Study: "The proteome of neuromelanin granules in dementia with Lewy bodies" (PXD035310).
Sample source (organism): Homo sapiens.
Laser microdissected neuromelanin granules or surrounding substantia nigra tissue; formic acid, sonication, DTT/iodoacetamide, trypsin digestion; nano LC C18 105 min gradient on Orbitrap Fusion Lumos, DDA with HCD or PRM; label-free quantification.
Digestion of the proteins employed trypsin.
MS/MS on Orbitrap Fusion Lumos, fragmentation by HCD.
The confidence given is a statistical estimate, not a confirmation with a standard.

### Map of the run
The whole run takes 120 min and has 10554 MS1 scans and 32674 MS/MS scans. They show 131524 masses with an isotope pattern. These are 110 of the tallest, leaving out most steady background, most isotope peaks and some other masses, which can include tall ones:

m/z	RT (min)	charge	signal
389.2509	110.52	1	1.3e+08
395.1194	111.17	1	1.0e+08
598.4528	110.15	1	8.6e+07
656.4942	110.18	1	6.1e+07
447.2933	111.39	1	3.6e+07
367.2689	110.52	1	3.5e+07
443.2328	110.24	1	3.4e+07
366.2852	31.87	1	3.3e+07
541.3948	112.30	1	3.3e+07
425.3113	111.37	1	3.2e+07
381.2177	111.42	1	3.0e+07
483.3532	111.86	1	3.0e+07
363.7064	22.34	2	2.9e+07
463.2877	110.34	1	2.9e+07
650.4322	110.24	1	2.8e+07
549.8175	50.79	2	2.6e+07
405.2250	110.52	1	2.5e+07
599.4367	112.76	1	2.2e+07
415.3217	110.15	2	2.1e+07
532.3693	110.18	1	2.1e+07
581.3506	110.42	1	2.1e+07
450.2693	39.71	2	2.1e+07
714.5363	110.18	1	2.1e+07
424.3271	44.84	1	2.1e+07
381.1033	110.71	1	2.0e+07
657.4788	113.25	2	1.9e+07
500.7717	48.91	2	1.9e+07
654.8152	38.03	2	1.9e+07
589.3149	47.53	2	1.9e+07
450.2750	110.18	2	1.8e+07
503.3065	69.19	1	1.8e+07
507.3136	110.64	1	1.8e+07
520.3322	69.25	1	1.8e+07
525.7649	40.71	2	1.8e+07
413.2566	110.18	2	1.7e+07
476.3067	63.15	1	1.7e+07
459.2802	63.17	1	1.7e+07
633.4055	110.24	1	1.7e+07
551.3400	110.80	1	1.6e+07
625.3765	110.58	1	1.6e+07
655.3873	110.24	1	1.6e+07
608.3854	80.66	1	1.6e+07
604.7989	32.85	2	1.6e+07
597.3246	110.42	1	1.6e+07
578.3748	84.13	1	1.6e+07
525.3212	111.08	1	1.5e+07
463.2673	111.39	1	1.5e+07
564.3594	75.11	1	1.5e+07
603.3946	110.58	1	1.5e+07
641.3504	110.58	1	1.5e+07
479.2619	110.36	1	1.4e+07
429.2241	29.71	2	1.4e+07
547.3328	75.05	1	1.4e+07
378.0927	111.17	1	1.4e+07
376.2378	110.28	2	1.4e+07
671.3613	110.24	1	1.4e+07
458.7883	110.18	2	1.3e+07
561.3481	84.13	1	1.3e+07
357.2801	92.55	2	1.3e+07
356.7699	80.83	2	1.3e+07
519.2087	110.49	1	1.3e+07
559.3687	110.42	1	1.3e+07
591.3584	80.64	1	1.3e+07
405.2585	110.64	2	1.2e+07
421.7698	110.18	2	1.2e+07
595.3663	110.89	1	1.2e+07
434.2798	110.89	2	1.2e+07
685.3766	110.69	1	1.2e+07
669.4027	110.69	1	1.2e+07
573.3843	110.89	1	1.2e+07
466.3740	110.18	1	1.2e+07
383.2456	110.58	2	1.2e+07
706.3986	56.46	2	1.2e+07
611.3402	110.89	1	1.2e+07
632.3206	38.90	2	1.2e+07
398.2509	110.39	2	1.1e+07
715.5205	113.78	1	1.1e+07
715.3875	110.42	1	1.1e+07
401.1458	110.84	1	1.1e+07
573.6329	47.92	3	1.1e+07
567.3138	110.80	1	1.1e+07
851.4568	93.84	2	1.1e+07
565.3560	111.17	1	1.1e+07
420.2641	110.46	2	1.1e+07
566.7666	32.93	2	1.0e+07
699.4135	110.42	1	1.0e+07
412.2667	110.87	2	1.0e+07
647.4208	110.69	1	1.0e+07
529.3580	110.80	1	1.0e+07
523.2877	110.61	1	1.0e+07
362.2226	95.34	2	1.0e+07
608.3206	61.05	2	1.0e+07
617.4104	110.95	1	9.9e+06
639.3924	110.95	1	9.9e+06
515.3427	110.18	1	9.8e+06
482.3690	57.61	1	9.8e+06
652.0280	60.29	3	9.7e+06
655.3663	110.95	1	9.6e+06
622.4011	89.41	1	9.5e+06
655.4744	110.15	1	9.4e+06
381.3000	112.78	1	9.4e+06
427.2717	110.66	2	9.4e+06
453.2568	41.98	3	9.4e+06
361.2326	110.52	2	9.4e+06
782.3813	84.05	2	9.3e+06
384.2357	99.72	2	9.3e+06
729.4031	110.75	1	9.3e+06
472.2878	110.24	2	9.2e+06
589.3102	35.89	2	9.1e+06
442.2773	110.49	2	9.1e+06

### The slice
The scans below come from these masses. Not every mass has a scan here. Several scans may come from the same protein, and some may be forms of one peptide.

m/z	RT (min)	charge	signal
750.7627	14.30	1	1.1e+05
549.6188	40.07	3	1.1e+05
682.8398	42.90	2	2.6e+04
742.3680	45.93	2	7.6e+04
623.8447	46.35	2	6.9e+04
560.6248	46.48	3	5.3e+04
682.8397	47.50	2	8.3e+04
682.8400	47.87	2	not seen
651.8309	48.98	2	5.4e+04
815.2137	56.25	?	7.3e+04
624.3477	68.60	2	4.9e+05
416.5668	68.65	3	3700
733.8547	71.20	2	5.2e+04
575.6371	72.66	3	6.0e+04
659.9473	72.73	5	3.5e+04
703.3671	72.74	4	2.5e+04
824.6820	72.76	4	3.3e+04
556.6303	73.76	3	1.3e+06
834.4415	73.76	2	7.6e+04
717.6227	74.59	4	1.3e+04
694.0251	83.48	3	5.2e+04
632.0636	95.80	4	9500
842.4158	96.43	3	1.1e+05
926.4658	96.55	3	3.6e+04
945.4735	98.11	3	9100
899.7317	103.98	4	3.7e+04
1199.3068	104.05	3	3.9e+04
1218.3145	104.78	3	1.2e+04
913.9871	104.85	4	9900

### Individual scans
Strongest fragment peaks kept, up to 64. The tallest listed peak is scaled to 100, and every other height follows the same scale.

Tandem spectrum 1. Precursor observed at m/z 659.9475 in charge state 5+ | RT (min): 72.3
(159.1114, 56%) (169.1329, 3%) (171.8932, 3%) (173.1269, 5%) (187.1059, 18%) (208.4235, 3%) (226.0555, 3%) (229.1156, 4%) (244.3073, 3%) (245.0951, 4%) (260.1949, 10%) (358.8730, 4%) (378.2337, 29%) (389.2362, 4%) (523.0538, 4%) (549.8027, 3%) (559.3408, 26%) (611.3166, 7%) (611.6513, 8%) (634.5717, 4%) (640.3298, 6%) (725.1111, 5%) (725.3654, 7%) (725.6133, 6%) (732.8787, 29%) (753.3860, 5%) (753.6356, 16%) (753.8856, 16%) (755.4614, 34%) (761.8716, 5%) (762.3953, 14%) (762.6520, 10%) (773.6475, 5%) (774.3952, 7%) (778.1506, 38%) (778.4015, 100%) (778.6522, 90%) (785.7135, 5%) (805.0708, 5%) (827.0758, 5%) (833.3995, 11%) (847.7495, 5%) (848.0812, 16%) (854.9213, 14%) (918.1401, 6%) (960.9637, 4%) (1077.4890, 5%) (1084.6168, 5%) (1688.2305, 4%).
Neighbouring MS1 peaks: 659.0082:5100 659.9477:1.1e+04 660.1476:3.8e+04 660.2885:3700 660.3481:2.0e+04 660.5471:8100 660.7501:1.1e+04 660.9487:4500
Best hit: SVVLM[Oxidation]SHLGRPDGVPM[Oxidation]PDKYSLEPVAVELK, 90%
From: Phosphoglycerate kinase 1 (PGK1, P00558)
Fragment ions: 260.1949 is y2, 389.2362 is y3, 559.3408 is y5, 755.4614 is y7, 378.2337 is y7^2, 1084.6168 is y10, 611.3166 is y16^3, 187.1059 is b2, 732.8787 is b14^2, 854.9213 is b16^2, 960.9637 is b18^2, 847.7495 is b23^3, 159.1114 is a2, 611.6513 is y16^3 M+1

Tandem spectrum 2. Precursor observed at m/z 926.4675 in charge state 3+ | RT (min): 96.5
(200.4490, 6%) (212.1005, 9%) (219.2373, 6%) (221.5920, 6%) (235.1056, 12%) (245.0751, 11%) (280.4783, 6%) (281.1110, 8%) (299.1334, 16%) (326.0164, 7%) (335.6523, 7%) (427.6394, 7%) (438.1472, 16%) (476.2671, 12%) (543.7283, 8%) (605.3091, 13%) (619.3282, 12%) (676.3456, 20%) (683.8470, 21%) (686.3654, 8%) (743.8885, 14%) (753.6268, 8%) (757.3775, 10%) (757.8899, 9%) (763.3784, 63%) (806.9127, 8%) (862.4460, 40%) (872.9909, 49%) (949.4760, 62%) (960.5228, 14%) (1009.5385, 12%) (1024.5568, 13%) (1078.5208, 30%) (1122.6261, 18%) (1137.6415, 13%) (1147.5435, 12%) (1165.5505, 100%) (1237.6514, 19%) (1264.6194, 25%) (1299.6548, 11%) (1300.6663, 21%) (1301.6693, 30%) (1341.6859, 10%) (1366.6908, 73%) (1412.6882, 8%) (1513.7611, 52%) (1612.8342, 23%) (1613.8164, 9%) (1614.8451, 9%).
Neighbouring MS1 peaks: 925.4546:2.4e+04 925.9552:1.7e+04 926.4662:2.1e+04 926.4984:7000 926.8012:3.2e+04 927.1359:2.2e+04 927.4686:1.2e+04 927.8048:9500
Best hit: AYLSLHPQVLDEFVSESVSAETVEK, 99%
From: cAMP and cAMP-inhibited cGMP 3',5'-cyclic phosphodiesterase 10A (PDE10A, Q9Y233)
Fragment ions: 476.2671 is y4, 605.3091 is y5, 676.3456 is y6, 763.3784 is y7, 862.4460 is y8, 949.4760 is y9, 1078.5208 is y10, 1165.5505 is y11, 1264.6194 is y12, 235.1056 is b2, 1009.5385 is b9, 1122.6261 is b10, 1237.6514 is b11, 619.3282 is b11^2, 1366.6908 is b12, 683.8470 is b12^2, 1513.7611 is b13, 757.3775 is b13^2, 1612.8342 is b14, 806.9127 is b14^2, 1147.5435 is y11-H2O, 245.0751 is internal DE

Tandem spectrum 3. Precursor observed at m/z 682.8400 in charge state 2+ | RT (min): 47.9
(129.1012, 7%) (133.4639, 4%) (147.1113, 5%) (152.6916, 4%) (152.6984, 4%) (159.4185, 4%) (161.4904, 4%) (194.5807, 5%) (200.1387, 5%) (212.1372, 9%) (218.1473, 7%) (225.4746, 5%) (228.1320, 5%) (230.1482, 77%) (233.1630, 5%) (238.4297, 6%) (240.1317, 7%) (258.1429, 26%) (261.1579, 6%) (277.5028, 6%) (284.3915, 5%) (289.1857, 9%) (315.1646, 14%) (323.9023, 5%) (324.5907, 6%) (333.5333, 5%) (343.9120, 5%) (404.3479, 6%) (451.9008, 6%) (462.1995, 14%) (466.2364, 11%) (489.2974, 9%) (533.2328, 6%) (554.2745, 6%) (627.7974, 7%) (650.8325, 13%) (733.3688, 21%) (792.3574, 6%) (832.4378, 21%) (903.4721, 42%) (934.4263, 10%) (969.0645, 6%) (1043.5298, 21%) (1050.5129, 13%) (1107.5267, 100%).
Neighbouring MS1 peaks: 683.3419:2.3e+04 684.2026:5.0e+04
Best hit: [Carbamidomethyl]-SLGM[Oxidation]AVEDTVAAK, 55%
From: Ketimine reductase mu-crystallin (CRYM, Q14894), if the peptide is right
Fragment ions: 147.1113 is y1, 218.1473 is y2, 289.1857 is y3, 489.2974 is y5, 733.3688 is y7, 832.4378 is y8, 903.4721 is y9, 1050.5129 is y10, 1107.5267 is y11, 554.2745 is y11^2, 258.1429 is b2, 315.1646 is b3, 462.1995 is b4, 533.2328 is b5, 129.1012 is y1-H2O, 200.1387 is y2-H2O, 1043.5298 is y11-CH4SO, 240.1317 is b2-H2O, 230.1482 is a2, 650.8325 is precursor-CH4SO^2

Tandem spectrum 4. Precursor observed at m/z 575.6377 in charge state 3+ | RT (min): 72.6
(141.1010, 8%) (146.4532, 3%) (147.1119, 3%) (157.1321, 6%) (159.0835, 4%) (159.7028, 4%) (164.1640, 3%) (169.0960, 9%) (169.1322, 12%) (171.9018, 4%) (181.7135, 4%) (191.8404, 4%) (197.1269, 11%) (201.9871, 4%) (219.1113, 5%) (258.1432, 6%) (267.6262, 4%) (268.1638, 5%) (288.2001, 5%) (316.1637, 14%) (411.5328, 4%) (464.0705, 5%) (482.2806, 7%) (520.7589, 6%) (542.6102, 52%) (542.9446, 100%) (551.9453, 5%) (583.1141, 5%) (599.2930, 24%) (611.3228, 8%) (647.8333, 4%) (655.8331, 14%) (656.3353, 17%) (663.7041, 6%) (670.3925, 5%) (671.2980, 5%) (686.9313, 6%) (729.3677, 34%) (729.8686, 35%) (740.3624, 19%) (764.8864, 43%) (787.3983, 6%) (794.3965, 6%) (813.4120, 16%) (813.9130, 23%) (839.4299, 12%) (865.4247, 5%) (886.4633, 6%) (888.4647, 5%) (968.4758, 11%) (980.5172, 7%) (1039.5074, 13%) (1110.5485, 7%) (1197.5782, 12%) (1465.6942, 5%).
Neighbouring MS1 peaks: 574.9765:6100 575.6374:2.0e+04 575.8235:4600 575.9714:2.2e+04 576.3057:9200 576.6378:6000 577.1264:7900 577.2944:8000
Best hit: VPAFLSAAEVEEH[Carbamidomethyl]LR, 90%
From: Ketimine reductase mu-crystallin (CRYM, Q14894)
Fragment ions: 288.2001 is y2, 482.2806 is y3, 611.3228 is y4, 740.3624 is y5, 839.4299 is y6, 968.4758 is y7, 1039.5074 is y8, 1110.5485 is y9, 1197.5782 is y10, 599.2930 is y10^2, 655.8331 is y11^2, 729.3677 is y12^2, 764.8864 is y13^2, 813.4120 is y14^2, 542.6102 is y14^3, 197.1269 is b2, 268.1638 is b3, 886.4633 is b9, 169.1322 is a2, 316.1637 is internal PAF, 542.9446 is y14^3 M+1, 656.3353 is y11^2 M+1, 729.8686 is y12^2 M+1, 813.9130 is y14^2 M+1

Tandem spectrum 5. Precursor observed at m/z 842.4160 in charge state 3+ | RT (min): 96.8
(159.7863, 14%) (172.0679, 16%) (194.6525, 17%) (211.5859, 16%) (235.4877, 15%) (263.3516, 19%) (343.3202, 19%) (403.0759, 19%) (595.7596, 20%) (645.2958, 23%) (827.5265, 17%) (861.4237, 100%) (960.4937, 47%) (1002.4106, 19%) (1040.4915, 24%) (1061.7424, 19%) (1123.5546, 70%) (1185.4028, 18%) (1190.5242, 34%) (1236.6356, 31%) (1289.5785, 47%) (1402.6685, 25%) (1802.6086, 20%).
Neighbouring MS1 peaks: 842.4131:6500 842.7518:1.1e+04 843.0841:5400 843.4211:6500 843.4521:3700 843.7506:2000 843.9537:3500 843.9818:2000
Best hit: ELDDELM[Oxidation]KEAVLYVDSQEAALK, 60%
From: Ketimine reductase mu-crystallin (CRYM, Q14894), if the peptide is right
Fragment ions: 861.4237 is y8, 960.4937 is y9, 1123.5546 is y10, 1236.6356 is y11, 1190.5242 is b10, 595.7596 is b10^2, 1289.5785 is b11, 645.2958 is b11^2, 1402.6685 is b12

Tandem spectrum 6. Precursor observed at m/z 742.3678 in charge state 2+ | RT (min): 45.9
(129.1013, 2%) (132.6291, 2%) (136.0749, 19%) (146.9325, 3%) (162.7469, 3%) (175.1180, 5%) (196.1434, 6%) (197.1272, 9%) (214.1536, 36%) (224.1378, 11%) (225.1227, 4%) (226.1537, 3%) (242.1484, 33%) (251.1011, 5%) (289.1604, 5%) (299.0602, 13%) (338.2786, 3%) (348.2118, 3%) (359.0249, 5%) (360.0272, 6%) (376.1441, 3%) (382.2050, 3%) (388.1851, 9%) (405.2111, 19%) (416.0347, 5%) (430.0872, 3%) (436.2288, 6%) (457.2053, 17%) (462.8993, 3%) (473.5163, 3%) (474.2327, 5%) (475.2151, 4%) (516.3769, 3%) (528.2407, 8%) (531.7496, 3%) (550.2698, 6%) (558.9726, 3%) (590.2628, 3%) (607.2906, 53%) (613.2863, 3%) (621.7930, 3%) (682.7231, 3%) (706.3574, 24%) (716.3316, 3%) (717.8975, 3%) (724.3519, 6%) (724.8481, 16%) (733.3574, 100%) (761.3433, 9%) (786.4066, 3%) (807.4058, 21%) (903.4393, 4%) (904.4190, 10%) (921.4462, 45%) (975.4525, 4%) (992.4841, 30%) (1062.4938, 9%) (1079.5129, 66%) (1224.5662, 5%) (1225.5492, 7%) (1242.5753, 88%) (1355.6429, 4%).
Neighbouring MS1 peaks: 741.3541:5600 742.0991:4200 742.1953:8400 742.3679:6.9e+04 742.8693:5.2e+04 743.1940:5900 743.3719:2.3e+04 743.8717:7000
Best hit: QLYSANTVGNFNR, 99%
From: A-type potassium channel modulatory protein DPP6 (DPP6, P42658)
Fragment ions: 175.1180 is y1, 289.1604 is y2, 436.2288 is y3, 550.2698 is y4, 607.2906 is y5, 706.3574 is y6, 807.4058 is y7, 921.4462 is y8, 992.4841 is y9, 1079.5129 is y10, 1242.5753 is y11, 621.7930 is y11^2, 242.1484 is b2, 405.2111 is b3, 590.2628 is y5-NH3, 903.4393 is y8-H2O, 904.4190 is y8-NH3, 975.4525 is y9-NH3, 1062.4938 is y10-NH3, 531.7496 is y10-NH3^2, 1224.5662 is y11-H2O, 1225.5492 is y11-NH3, 224.1378 is b2-H2O, 225.1227 is b2-NH3, 388.1851 is b3-NH3, 474.2327 is b4-H2O, 475.2151 is b4-NH3, 761.3433 is b7-NH3, 214.1536 is a2, 733.3574 is precursor-H2O^2, 251.1011 is internal YS, 136.0749 is imm. Y

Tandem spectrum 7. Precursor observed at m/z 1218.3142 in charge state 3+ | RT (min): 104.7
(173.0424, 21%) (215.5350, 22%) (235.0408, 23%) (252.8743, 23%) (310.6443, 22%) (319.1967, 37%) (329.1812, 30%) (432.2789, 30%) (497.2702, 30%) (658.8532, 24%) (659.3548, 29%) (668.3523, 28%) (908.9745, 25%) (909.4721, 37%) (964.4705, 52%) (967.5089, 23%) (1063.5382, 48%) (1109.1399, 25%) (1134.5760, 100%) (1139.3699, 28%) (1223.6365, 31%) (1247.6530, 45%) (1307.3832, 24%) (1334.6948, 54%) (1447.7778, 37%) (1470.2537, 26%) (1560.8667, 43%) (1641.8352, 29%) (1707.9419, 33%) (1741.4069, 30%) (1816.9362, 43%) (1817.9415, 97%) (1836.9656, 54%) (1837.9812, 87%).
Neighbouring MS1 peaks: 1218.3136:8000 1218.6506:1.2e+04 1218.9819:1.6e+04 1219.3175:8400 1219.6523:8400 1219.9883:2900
Best hit: no confident match

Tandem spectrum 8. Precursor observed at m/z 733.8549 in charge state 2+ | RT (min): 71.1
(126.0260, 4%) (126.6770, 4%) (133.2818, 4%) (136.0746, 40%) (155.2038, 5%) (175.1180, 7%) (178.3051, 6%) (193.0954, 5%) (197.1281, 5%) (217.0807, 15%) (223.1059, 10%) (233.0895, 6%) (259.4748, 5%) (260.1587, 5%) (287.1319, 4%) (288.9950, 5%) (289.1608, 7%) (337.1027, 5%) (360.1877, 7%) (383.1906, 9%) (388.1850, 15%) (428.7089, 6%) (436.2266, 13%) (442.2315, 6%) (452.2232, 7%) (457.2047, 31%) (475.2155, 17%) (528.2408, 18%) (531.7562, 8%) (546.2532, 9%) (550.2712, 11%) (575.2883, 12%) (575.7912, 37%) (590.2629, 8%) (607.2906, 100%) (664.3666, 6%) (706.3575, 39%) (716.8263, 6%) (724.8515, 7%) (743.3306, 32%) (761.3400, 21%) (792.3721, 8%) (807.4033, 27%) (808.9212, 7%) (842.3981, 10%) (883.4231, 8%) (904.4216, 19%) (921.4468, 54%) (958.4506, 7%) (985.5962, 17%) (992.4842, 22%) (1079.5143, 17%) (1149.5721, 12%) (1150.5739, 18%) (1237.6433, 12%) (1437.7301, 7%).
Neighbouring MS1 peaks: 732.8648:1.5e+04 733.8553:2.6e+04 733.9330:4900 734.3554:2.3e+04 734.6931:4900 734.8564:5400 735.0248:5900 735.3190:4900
Against scan 6, this peptide measures about 17.03 Da lighter. Shared peaks include that scan's y3, y4, y5, y6, y7, y8, y9 and y10. Shifted by that mass: scan 6's b3 to 388.1850.
Best hit: [Gln->pyro-Glu]-QLYSANTVGNFNR, 99%
From: A-type potassium channel modulatory protein DPP6 (DPP6, P42658)
Fragment ions: 175.1180 is y1, 289.1608 is y2, 436.2266 is y3, 550.2712 is y4, 607.2906 is y5, 706.3575 is y6, 807.4033 is y7, 921.4468 is y8, 992.4842 is y9, 1079.5143 is y10, 388.1850 is b3, 475.2155 is b4, 546.2532 is b5, 761.3400 is b7, 590.2629 is y5-NH3, 904.4216 is y8-NH3, 452.2232 is y8-H2O^2, 457.2047 is b4-H2O, 528.2408 is b5-H2O, 743.3306 is b7-H2O, 842.3981 is b8-H2O, 197.1281 is a2, 360.1877 is a3, 724.8515 is precursor-H2O^2, 287.1319 is internal ANT, 136.0746 is imm. Y

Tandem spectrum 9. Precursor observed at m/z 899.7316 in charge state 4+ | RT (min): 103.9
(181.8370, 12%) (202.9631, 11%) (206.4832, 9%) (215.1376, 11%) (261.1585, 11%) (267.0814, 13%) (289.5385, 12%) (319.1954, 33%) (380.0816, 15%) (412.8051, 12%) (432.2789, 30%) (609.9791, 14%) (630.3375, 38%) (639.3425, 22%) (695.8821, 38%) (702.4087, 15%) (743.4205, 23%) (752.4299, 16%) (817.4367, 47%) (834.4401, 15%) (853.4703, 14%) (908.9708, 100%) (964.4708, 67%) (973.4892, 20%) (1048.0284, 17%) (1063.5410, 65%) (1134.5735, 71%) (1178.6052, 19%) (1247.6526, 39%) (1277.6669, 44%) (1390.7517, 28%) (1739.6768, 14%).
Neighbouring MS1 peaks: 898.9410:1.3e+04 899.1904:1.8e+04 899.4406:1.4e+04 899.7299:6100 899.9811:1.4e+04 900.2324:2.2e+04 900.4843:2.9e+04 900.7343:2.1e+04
Best hit: GITSVVPSHQATVLLFEPSNGTLLAVM[Oxidation]DGNVITAK, 90%
From: Ketimine reductase mu-crystallin (CRYM, Q14894)
Fragment ions: 319.1954 is y3, 432.2789 is y4, 702.4087 is y7, 817.4367 is y8, 964.4708 is y9, 1063.5410 is y10, 1134.5735 is y11, 1247.6526 is y12, 908.9708 is y18^2, 973.4892 is y19^2, 1178.6052 is b12, 1277.6669 is b13, 639.3425 is b13^2, 1390.7517 is b14, 695.8821 is b14^2, 752.4299 is b15^2, 630.3375 is b13-H2O^2, 743.4205 is b15-H2O^2, 215.1376 is internal IT, 261.1585 is internal LF

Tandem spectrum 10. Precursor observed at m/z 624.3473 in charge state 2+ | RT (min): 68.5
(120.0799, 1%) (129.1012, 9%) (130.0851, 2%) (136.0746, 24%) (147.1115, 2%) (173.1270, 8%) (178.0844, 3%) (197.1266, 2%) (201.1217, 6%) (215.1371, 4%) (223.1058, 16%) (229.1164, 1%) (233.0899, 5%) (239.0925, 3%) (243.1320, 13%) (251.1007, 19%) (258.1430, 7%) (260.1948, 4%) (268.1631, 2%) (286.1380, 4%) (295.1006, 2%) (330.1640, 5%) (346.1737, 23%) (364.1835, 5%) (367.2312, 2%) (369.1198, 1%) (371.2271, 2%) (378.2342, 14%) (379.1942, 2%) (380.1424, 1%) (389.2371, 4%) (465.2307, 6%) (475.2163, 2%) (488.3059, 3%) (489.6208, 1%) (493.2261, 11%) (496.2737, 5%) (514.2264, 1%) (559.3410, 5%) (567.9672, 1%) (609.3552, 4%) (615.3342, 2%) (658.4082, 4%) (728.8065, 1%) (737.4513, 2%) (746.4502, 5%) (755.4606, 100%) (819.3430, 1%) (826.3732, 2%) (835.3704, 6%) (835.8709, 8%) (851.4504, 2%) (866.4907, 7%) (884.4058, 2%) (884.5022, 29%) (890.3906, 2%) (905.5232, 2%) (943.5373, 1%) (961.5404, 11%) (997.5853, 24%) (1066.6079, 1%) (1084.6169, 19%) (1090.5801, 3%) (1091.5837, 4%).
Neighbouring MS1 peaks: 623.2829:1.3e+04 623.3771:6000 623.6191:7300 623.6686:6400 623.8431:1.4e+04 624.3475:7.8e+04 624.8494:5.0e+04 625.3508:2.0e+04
Against scan 1, this peptide measures about 2048.02 Da lighter. The peaks in common include that scan's y2, y3, y5, y7, y7^2 and y10.
Best hit: YSLEPVAVELK, 99%
From: Phosphoglycerate kinase 1 (PGK1, P00558)
Fragment ions: 147.1115 is y1, 260.1948 is y2, 389.2371 is y3, 488.3059 is y4, 559.3410 is y5, 658.4082 is y6, 755.4606 is y7, 378.2342 is y7^2, 884.5022 is y8, 997.5853 is y9, 1084.6169 is y10, 251.1007 is b2, 364.1835 is b3, 493.2261 is b4, 129.1012 is y1-H2O, 130.0851 is y1-NH3, 371.2271 is y3-H2O, 737.4513 is y7-H2O, 866.4907 is y8-H2O, 1066.6079 is y10-H2O, 233.0899 is b2-H2O, 346.1737 is b3-H2O, 475.2163 is b4-H2O, 223.1058 is a2, 465.2307 is a4, 615.3342 is precursor-H2O^2, 173.1270 is internal SL-CO, 197.1266 is internal PV, 201.1217 is internal SL, 215.1371 is internal LE-CO, 229.1164 is internal VE, 243.1320 is internal LE, 268.1631 is internal PVA, 330.1640 is internal SLE, 367.2312 is internal PVAV, 496.2737 is internal PVAVE, 609.3552 is internal PVAVEL, 136.0746 is imm. Y

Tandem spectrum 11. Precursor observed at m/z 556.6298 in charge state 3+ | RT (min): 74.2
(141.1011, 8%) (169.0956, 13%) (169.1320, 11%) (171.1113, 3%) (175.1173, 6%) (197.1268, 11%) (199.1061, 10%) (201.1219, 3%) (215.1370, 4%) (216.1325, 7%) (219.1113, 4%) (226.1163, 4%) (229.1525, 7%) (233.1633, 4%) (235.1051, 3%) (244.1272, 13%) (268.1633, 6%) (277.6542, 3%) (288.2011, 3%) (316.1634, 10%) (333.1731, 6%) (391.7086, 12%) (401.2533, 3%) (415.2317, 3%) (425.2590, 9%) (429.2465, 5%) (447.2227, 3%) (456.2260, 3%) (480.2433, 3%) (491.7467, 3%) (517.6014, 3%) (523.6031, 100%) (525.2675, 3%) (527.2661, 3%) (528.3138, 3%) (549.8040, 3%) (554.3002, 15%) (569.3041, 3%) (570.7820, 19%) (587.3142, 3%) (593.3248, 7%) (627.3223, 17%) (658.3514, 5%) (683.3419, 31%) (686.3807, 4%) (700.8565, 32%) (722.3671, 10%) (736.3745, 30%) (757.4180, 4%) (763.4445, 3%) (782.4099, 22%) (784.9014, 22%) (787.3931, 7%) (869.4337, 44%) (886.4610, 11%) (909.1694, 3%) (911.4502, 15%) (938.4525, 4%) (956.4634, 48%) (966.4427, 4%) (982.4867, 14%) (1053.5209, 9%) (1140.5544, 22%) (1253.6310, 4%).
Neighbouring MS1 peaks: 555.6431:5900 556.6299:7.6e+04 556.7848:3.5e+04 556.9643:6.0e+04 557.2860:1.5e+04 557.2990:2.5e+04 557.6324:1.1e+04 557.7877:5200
Against scan 4, the neutral mass is about 57.02 Da lighter. Recurring here: that scan's b2, b3, b9 and y2. Moved by the same mass: that scan's y3 to 425.2590, y4 to 554.3002, y5 to 683.3419, y6 to 782.4099, y7 to 911.4502.
Best hit: VPAFLSAAEVEEHLR, 99%
From: Ketimine reductase mu-crystallin (CRYM, Q14894)
Fragment ions: 175.1173 is y1, 288.2011 is y2, 425.2590 is y3, 554.3002 is y4, 277.6542 is y4^2, 683.3419 is y5, 782.4099 is y6, 391.7086 is y6^2, 911.4502 is y7, 456.2260 is y7^2, 982.4867 is y8, 491.7467 is y8^2, 1053.5209 is y9, 527.2661 is y9^2, 1140.5544 is y10, 570.7820 is y10^2, 1253.6310 is y11, 627.3223 is y11^2, 700.8565 is y12^2, 736.3745 is y13^2, 784.9014 is y14^2, 523.6031 is y14^3, 197.1268 is b2, 268.1633 is b3, 415.2317 is b4, 528.3138 is b5, 686.3807 is b7, 757.4180 is b8, 886.4610 is b9, 333.1731 is y5-H2O^2, 447.2227 is y7-H2O^2, 169.1320 is a2, 141.1011 is internal PA-CO, 169.0956 is internal PA, 201.1219 is internal LS, 219.1113 is internal AF, 316.1634 is internal PAF, 429.2465 is internal PAFL, 587.3142 is internal PAFLSA

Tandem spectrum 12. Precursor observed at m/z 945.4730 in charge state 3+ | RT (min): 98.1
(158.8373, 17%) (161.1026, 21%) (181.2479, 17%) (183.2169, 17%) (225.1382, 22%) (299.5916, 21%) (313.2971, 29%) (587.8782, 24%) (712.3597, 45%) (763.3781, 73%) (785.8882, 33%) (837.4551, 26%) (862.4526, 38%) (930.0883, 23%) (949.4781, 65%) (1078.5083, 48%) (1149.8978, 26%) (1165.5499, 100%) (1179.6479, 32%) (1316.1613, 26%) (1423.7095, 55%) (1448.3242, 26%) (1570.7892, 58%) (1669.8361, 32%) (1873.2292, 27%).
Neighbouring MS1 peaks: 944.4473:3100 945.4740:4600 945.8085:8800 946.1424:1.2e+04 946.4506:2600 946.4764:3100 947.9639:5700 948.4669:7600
Best hit: no peptide assigned

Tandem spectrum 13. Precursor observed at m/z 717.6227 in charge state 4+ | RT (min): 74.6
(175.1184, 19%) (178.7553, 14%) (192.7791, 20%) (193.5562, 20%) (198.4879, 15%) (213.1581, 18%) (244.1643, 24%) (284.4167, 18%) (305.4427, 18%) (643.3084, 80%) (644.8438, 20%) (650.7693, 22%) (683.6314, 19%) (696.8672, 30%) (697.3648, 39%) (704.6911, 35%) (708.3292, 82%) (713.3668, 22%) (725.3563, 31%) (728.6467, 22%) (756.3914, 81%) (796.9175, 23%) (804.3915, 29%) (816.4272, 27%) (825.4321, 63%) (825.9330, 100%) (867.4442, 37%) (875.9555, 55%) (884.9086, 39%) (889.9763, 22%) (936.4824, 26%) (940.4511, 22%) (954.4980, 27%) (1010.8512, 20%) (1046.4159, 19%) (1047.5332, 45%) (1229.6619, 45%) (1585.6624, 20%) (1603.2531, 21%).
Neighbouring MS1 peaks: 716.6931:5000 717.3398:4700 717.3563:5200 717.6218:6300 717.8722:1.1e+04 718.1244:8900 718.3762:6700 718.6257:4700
Best hit: [Carbamidomethyl]-VPIM[Oxidation]ELPTYTGSIYPTVKPYHYPK, 35%
From: A-type potassium channel modulatory protein DPP6 (DPP6, P42658), if the peptide is right
Fragment ions: 244.1643 is y2, 804.3915 is y6, 1229.6619 is y10, 696.8672 is y11^2, 796.9175 is y13^2, 825.4321 is y14^2, 875.9555 is y15^2, 704.6911 is y18^3, 643.3084 is b5, 756.3914 is b6, 954.4980 is b8, 816.4272 is y14-H2O^2, 867.4442 is y15-NH3^2, 1047.5332 is y18-H2O^2, 936.4824 is b8-H2O, 713.3668 is precursor-NH3^4, 697.3648 is y11^2 M+1, 825.9330 is y14^2 M+1

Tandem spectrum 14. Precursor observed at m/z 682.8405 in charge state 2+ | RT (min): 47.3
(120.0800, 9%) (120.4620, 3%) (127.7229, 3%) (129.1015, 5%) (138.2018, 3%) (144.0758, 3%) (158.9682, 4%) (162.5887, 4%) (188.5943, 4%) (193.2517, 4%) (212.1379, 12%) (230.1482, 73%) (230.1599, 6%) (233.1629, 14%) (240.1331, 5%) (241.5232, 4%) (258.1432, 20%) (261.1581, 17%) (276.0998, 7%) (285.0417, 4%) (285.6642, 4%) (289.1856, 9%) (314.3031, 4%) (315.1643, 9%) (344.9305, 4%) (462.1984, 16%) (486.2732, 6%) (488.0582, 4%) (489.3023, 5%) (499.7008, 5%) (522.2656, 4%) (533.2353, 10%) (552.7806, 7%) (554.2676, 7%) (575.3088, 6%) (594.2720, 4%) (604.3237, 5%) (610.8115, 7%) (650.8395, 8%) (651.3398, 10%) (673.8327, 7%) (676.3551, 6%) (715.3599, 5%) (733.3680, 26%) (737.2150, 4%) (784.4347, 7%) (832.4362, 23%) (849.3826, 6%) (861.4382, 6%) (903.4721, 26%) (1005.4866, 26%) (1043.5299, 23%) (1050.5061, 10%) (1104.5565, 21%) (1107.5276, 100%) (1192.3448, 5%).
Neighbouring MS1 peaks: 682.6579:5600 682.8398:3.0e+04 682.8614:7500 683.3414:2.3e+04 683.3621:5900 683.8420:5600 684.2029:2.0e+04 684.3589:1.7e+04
Best hit: [Carbamidomethyl]-SLGM[Oxidation]AVEDTVAAK, 70%
From: Ketimine reductase mu-crystallin (CRYM, Q14894), if the peptide is right
Fragment ions: 289.1856 is y3, 489.3023 is y5, 604.3237 is y6, 733.3680 is y7, 832.4362 is y8, 903.4721 is y9, 1050.5061 is y10, 1107.5276 is y11, 554.2676 is y11^2, 610.8115 is y12^2, 258.1432 is b2, 315.1643 is b3, 462.1984 is b4, 533.2353 is b5, 129.1015 is y1-H2O, 715.3599 is y7-H2O, 1043.5299 is y11-CH4SO, 522.2656 is y11-CH4SO^2, 240.1331 is b2-H2O, 230.1482 is a2, 650.8395 is precursor-CH4SO^2, 673.8327 is precursor-H2O^2, 276.0998 is internal GM[Oxidation]A, 651.3398 is precursor-CH4SO^2 M+1

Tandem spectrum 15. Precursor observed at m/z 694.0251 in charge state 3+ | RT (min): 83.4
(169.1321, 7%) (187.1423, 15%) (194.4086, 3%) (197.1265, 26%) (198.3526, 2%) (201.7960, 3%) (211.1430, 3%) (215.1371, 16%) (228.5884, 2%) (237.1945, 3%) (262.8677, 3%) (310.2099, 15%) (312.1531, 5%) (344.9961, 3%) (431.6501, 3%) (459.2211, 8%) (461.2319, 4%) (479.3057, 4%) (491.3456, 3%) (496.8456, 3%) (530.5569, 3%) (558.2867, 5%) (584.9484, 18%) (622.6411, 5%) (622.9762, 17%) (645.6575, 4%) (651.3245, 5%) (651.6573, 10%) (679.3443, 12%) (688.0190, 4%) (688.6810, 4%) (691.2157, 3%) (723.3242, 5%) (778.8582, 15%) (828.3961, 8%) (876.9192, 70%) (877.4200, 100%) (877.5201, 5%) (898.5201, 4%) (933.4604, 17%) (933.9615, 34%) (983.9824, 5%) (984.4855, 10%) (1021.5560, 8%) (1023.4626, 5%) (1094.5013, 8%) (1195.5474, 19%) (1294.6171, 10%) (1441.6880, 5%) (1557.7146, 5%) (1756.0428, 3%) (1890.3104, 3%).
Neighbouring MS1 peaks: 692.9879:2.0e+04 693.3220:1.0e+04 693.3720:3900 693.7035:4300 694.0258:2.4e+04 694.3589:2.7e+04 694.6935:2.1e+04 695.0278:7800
Best hit: ITLPVDFVTADK[Carbamidomethyl]FDENAK, 40% or ITLPVDFVTAD[Carbamidomethyl]KFDENAK, 35%
Localization is not certain.
From: Phosphoglycerate kinase 1 (PGK1, P00558), if the peptide is right
Fragment ions, assuming the first: 461.2319 is y4, 723.3242 is y6, 1023.4626 is y8, 1094.5013 is y9, 1195.5474 is y10, 1294.6171 is y11, 1441.6880 is y12, 778.8582 is y13^2, 828.3961 is y14^2, 876.9192 is y15^2, 584.9484 is y15^3, 933.4604 is y16^2, 622.6411 is y16^3, 983.9824 is y17^2, 215.1371 is b2, 197.1265 is b2-H2O, 310.2099 is b3-H2O, 187.1423 is a2, 688.0190 is precursor-H2O^3, 211.1430 is internal LP, 312.1531 is internal PVD, 459.2211 is internal PVDF, 558.2867 is internal PVDFV, 877.4200 is y15^2 M+1, 933.9615 is y16^2 M+1, 984.4855 is y17^2 M+1

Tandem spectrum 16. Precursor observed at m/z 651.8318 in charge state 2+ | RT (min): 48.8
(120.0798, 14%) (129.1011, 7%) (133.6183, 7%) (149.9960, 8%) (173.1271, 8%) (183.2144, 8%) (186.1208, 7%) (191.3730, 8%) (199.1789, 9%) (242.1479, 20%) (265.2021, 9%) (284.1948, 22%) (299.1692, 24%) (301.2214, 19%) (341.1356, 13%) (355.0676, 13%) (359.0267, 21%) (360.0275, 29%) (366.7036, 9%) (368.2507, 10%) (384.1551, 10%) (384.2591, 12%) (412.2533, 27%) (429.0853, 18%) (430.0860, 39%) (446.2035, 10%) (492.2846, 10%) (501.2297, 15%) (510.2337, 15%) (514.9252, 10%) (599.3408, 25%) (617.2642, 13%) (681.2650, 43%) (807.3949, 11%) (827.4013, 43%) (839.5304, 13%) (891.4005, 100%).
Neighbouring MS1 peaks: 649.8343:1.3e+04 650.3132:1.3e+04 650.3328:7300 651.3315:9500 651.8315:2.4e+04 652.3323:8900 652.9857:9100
Best hit: LGIQPIPM[Oxidation]M[Oxidation]DR, 90%
From: cAMP and cAMP-inhibited cGMP 3',5'-cyclic phosphodiesterase 10A (PDE10A, Q9Y233)
Fragment ions: 681.2650 is y5, 341.1356 is y5^2, 891.4005 is y7, 446.2035 is y7^2, 510.2337 is y8^2, 284.1948 is b3, 412.2533 is b4, 617.2642 is y5-CH4SO, 827.4013 is y7-CH4SO, 501.2297 is y8-H2O^2, 384.2591 is a4, 299.1692 is internal GIQ

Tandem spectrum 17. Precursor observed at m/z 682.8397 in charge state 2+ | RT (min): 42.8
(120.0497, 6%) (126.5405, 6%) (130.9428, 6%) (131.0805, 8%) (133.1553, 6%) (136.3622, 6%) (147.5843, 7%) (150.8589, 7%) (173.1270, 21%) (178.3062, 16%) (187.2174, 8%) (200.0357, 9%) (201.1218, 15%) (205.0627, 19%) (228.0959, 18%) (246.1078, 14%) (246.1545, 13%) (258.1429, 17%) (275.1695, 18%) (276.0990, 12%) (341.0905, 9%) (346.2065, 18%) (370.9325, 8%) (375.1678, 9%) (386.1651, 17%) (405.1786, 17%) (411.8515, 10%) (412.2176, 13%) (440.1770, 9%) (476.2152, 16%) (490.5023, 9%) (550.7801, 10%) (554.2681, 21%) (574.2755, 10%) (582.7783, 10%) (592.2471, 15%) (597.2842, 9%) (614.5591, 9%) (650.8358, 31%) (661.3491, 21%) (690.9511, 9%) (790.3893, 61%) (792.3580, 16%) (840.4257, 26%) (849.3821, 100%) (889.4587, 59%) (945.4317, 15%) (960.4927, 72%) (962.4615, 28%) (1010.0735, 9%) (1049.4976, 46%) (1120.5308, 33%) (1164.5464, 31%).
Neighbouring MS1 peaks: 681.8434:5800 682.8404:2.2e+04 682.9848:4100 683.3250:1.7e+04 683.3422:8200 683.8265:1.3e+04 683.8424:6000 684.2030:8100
Best hit: unidentified

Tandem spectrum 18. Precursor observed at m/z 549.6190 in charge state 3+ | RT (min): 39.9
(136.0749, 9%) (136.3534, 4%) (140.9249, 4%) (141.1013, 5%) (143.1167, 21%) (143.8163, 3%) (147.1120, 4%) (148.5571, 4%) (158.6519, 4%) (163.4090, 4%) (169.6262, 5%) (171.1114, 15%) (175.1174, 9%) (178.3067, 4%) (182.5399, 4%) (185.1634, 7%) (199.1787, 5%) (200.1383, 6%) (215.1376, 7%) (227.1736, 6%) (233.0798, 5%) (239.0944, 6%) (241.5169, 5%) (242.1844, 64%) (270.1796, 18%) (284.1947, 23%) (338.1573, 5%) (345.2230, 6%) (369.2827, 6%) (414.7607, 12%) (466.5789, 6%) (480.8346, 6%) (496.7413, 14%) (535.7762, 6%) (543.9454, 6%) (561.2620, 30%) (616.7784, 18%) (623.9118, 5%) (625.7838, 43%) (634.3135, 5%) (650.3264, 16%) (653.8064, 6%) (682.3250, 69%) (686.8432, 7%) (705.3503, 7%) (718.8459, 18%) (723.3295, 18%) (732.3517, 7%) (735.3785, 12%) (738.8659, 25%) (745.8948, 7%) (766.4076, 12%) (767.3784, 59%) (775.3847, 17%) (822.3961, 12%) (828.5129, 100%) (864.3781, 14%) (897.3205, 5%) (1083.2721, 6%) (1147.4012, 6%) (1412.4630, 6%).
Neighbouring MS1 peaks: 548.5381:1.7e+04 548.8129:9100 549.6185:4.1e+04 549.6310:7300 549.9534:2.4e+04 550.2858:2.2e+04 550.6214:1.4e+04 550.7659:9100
Best hit: LGLLEEKDQM[Oxidation]EAVR, 99%
From: A-type potassium channel modulatory protein DPP6 (DPP6, P42658)
Fragment ions: 175.1174 is y1, 345.2230 is y3, 864.3781 is y7, 496.7413 is y8^2, 561.2620 is y9^2, 625.7838 is y10^2, 682.3250 is y11^2, 738.8659 is y12^2, 767.3784 is y13^2, 171.1114 is b2, 284.1947 is b3, 616.7784 is y10-H2O^2, 650.3264 is y11-CH4SO^2, 735.3785 is y13-CH4SO^2, 143.1167 is a2, 199.1787 is internal LL-CO, 227.1736 is internal LL

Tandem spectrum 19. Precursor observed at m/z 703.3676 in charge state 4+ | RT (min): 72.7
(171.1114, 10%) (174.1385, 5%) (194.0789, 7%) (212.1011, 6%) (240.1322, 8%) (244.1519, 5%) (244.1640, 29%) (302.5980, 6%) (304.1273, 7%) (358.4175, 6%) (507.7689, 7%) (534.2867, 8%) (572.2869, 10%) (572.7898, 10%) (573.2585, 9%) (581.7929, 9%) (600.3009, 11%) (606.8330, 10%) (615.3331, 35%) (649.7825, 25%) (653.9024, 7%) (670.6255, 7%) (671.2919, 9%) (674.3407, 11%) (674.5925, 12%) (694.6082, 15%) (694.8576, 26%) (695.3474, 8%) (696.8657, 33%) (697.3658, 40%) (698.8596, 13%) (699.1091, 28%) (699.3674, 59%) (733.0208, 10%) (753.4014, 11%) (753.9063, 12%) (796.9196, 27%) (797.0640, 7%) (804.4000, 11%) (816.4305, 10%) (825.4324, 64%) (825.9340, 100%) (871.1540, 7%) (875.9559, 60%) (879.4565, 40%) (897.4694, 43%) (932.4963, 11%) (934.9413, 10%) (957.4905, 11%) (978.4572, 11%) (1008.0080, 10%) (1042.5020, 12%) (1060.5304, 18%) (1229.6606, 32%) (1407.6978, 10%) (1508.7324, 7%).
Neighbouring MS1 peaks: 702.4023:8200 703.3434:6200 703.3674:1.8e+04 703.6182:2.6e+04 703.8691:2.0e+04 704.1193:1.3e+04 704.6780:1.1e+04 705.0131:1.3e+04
Best hit: VPIM[Oxidation]ELPTYTGSIYPTVKPYHYPK, 99%
From: A-type potassium channel modulatory protein DPP6 (DPP6, P42658)
Fragment ions: 244.1640 is y2, 804.4000 is y6, 932.4963 is y7, 1229.6606 is y10, 615.3331 is y10^2, 696.8657 is y11^2, 753.4014 is y12^2, 796.9196 is y13^2, 825.4324 is y14^2, 875.9559 is y15^2, 957.4905 is y16^2, 1008.0080 is y17^2, 699.3674 is b6, 897.4694 is b8, 1060.5304 is b9, 507.7689 is y8-NH3^2, 816.4305 is y14-H2O^2, 879.4565 is b8-H2O, 698.8596 is precursor-H2O^4, 699.1091 is precursor-NH3^4, 600.3009 is internal PIM[Oxidation]EL, 697.3658 is y11^2 M+1, 753.9063 is y12^2 M+1, 825.9340 is y14^2 M+1

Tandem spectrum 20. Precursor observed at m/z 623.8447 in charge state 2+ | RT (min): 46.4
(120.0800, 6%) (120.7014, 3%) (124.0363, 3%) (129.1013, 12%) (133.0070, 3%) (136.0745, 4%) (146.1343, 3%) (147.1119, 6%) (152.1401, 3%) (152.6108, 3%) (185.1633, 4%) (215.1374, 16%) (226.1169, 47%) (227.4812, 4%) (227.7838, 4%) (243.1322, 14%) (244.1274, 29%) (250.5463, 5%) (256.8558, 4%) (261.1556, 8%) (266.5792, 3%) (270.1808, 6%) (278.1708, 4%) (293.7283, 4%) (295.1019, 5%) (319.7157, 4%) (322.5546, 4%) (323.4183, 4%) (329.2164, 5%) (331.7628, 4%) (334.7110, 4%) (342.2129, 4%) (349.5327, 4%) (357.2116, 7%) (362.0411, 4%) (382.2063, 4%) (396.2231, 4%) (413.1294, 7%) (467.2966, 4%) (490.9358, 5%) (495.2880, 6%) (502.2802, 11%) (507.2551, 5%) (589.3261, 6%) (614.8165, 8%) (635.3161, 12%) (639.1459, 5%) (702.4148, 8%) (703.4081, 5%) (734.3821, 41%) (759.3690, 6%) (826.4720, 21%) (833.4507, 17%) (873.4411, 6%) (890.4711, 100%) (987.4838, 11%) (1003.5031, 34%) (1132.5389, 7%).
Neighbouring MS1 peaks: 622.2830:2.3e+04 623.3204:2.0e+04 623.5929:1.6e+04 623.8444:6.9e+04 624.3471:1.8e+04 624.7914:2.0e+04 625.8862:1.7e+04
Best hit: GSVIGVVQM[Oxidation]VNK, 99%
From: cAMP and cAMP-inhibited cGMP 3',5'-cyclic phosphodiesterase 10A (PDE10A, Q9Y233)
Fragment ions: 147.1119 is y1, 261.1556 is y2, 507.2551 is y4, 635.3161 is y5, 734.3821 is y6, 833.4507 is y7, 890.4711 is y8, 502.2802 is y9^2, 244.1274 is b3, 357.2116 is b4, 129.1013 is y1-H2O, 342.2129 is y3-H2O, 826.4720 is y8-CH4SO, 873.4411 is y8-NH3, 226.1169 is b3-H2O, 396.2231 is b5-H2O, 495.2880 is b6-H2O, 329.2164 is a4, 270.1808 is internal VIG

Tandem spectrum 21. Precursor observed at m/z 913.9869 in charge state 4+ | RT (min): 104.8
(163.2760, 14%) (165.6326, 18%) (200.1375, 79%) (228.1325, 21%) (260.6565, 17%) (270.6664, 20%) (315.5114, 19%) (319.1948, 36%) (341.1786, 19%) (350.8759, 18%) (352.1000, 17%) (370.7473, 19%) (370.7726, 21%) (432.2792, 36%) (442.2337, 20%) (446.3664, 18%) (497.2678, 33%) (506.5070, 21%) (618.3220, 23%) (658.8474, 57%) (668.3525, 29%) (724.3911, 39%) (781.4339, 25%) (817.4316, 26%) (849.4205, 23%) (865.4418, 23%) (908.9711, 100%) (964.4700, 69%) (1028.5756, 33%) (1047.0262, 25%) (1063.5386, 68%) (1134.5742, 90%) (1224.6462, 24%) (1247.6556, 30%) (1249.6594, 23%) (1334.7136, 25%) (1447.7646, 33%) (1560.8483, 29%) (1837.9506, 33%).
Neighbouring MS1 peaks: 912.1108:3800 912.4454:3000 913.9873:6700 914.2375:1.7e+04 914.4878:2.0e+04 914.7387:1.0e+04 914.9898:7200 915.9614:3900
Best hit: no reliable match

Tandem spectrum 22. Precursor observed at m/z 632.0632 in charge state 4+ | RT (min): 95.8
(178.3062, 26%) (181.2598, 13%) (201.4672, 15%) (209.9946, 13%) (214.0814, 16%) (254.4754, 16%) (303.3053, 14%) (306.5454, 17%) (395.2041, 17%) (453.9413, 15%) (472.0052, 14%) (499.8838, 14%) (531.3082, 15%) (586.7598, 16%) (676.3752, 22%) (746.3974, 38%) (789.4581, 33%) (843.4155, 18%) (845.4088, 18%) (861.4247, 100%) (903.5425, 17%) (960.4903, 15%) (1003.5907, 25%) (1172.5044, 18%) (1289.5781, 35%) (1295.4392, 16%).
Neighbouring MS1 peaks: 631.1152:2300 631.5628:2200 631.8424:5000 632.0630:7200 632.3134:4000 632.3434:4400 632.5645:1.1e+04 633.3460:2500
Best hit: ELDDELM[Oxidation]KEAVLYVDSQEAALK, 60%
From: Ketimine reductase mu-crystallin (CRYM, Q14894), if the peptide is right
Fragment ions: 531.3082 is y5, 746.3974 is y7, 861.4247 is y8, 960.4903 is y9, 1289.5781 is b11, 843.4155 is y8-H2O, 1172.5044 is b10-H2O, 586.7598 is b10-H2O^2

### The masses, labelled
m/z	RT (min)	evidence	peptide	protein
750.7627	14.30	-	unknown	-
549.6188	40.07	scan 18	LGLLEEKDQM[Oxidation]EAVR	DPP6
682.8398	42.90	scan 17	unknown	-
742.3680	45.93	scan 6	QLYSANTVGNFNR	DPP6
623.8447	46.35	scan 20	GSVIGVVQM[Oxidation]VNK	PDE10A
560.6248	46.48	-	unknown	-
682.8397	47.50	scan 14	[Carbamidomethyl]-SLGM[Oxidation]AVEDTVAAK (uncertain)	CRYM, if the peptide is right
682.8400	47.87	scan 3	[Carbamidomethyl]-SLGM[Oxidation]AVEDTVAAK (uncertain)	CRYM, if the peptide is right
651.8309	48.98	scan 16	LGIQPIPM[Oxidation]M[Oxidation]DR	PDE10A
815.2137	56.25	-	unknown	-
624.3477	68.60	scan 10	YSLEPVAVELK	PGK1
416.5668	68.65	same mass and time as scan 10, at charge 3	YSLEPVAVELK	PGK1
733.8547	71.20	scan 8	[Gln->pyro-Glu]-QLYSANTVGNFNR	DPP6
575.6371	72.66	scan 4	VPAFLSAAEVEEH[Carbamidomethyl]LR	CRYM
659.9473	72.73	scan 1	SVVLM[Oxidation]SHLGRPDGVPM[Oxidation]PDKYSLEPVAVELK	PGK1
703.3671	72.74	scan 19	VPIM[Oxidation]ELPTYTGSIYPTVKPYHYPK	DPP6
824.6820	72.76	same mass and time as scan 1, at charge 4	SVVLM[Oxidation]SHLGRPDGVPM[Oxidation]PDKYSLEPVAVELK	PGK1
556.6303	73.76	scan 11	VPAFLSAAEVEEHLR	CRYM
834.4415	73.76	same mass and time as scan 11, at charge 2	VPAFLSAAEVEEHLR	CRYM
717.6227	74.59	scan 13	[Carbamidomethyl]-VPIM[Oxidation]ELPTYTGSIYPTVKPYHYPK (only a guess)	DPP6, if the peptide is right
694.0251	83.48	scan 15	ITLPVDFVTADK[Carbamidomethyl]FDENAK (only a guess)	PGK1, if the peptide is right
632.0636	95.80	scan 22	ELDDELM[Oxidation]KEAVLYVDSQEAALK (uncertain)	CRYM, if the peptide is right
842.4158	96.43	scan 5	ELDDELM[Oxidation]KEAVLYVDSQEAALK (uncertain)	CRYM, if the peptide is right
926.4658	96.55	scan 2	AYLSLHPQVLDEFVSESVSAETVEK	PDE10A
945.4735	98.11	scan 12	unknown	-
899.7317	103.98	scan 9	GITSVVPSHQATVLLFEPSNGTLLAVM[Oxidation]DGNVITAK	CRYM
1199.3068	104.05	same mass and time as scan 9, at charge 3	GITSVVPSHQATVLLFEPSNGTLLAVM[Oxidation]DGNVITAK	CRYM
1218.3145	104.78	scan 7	unknown	-
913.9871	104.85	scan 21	unknown	-

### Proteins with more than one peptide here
- Scans 1 and 10: 2 peptides of Phosphoglycerate kinase 1 (PGK1, P00558). These scans cover residues 57-86 of its 417 residues. Scan 15 may belong here too.
- Scans 2, 16 and 20: 3 peptides of cAMP and cAMP-inhibited cGMP 3',5'-cyclic phosphodiesterase 10A (PDE10A, Q9Y233). These scans cover residues 297-321, 652-663 and 972-982 of its 1055 residues.
- Scans 4, 9 and 11: 2 peptides of Ketimine reductase mu-crystallin (CRYM, Q14894). These scans cover residues 4-18 and 84-118 of its 314 residues. Scans 3, 5, 14 and 22 may belong here too.
- Scans 6, 8, 18 and 19: 3 peptides of A-type potassium channel modulatory protein DPP6 (DPP6, P42658). These scans cover residues 323-346, 513-525 and 680-693 of its 865 residues. Scan 13 may belong here too.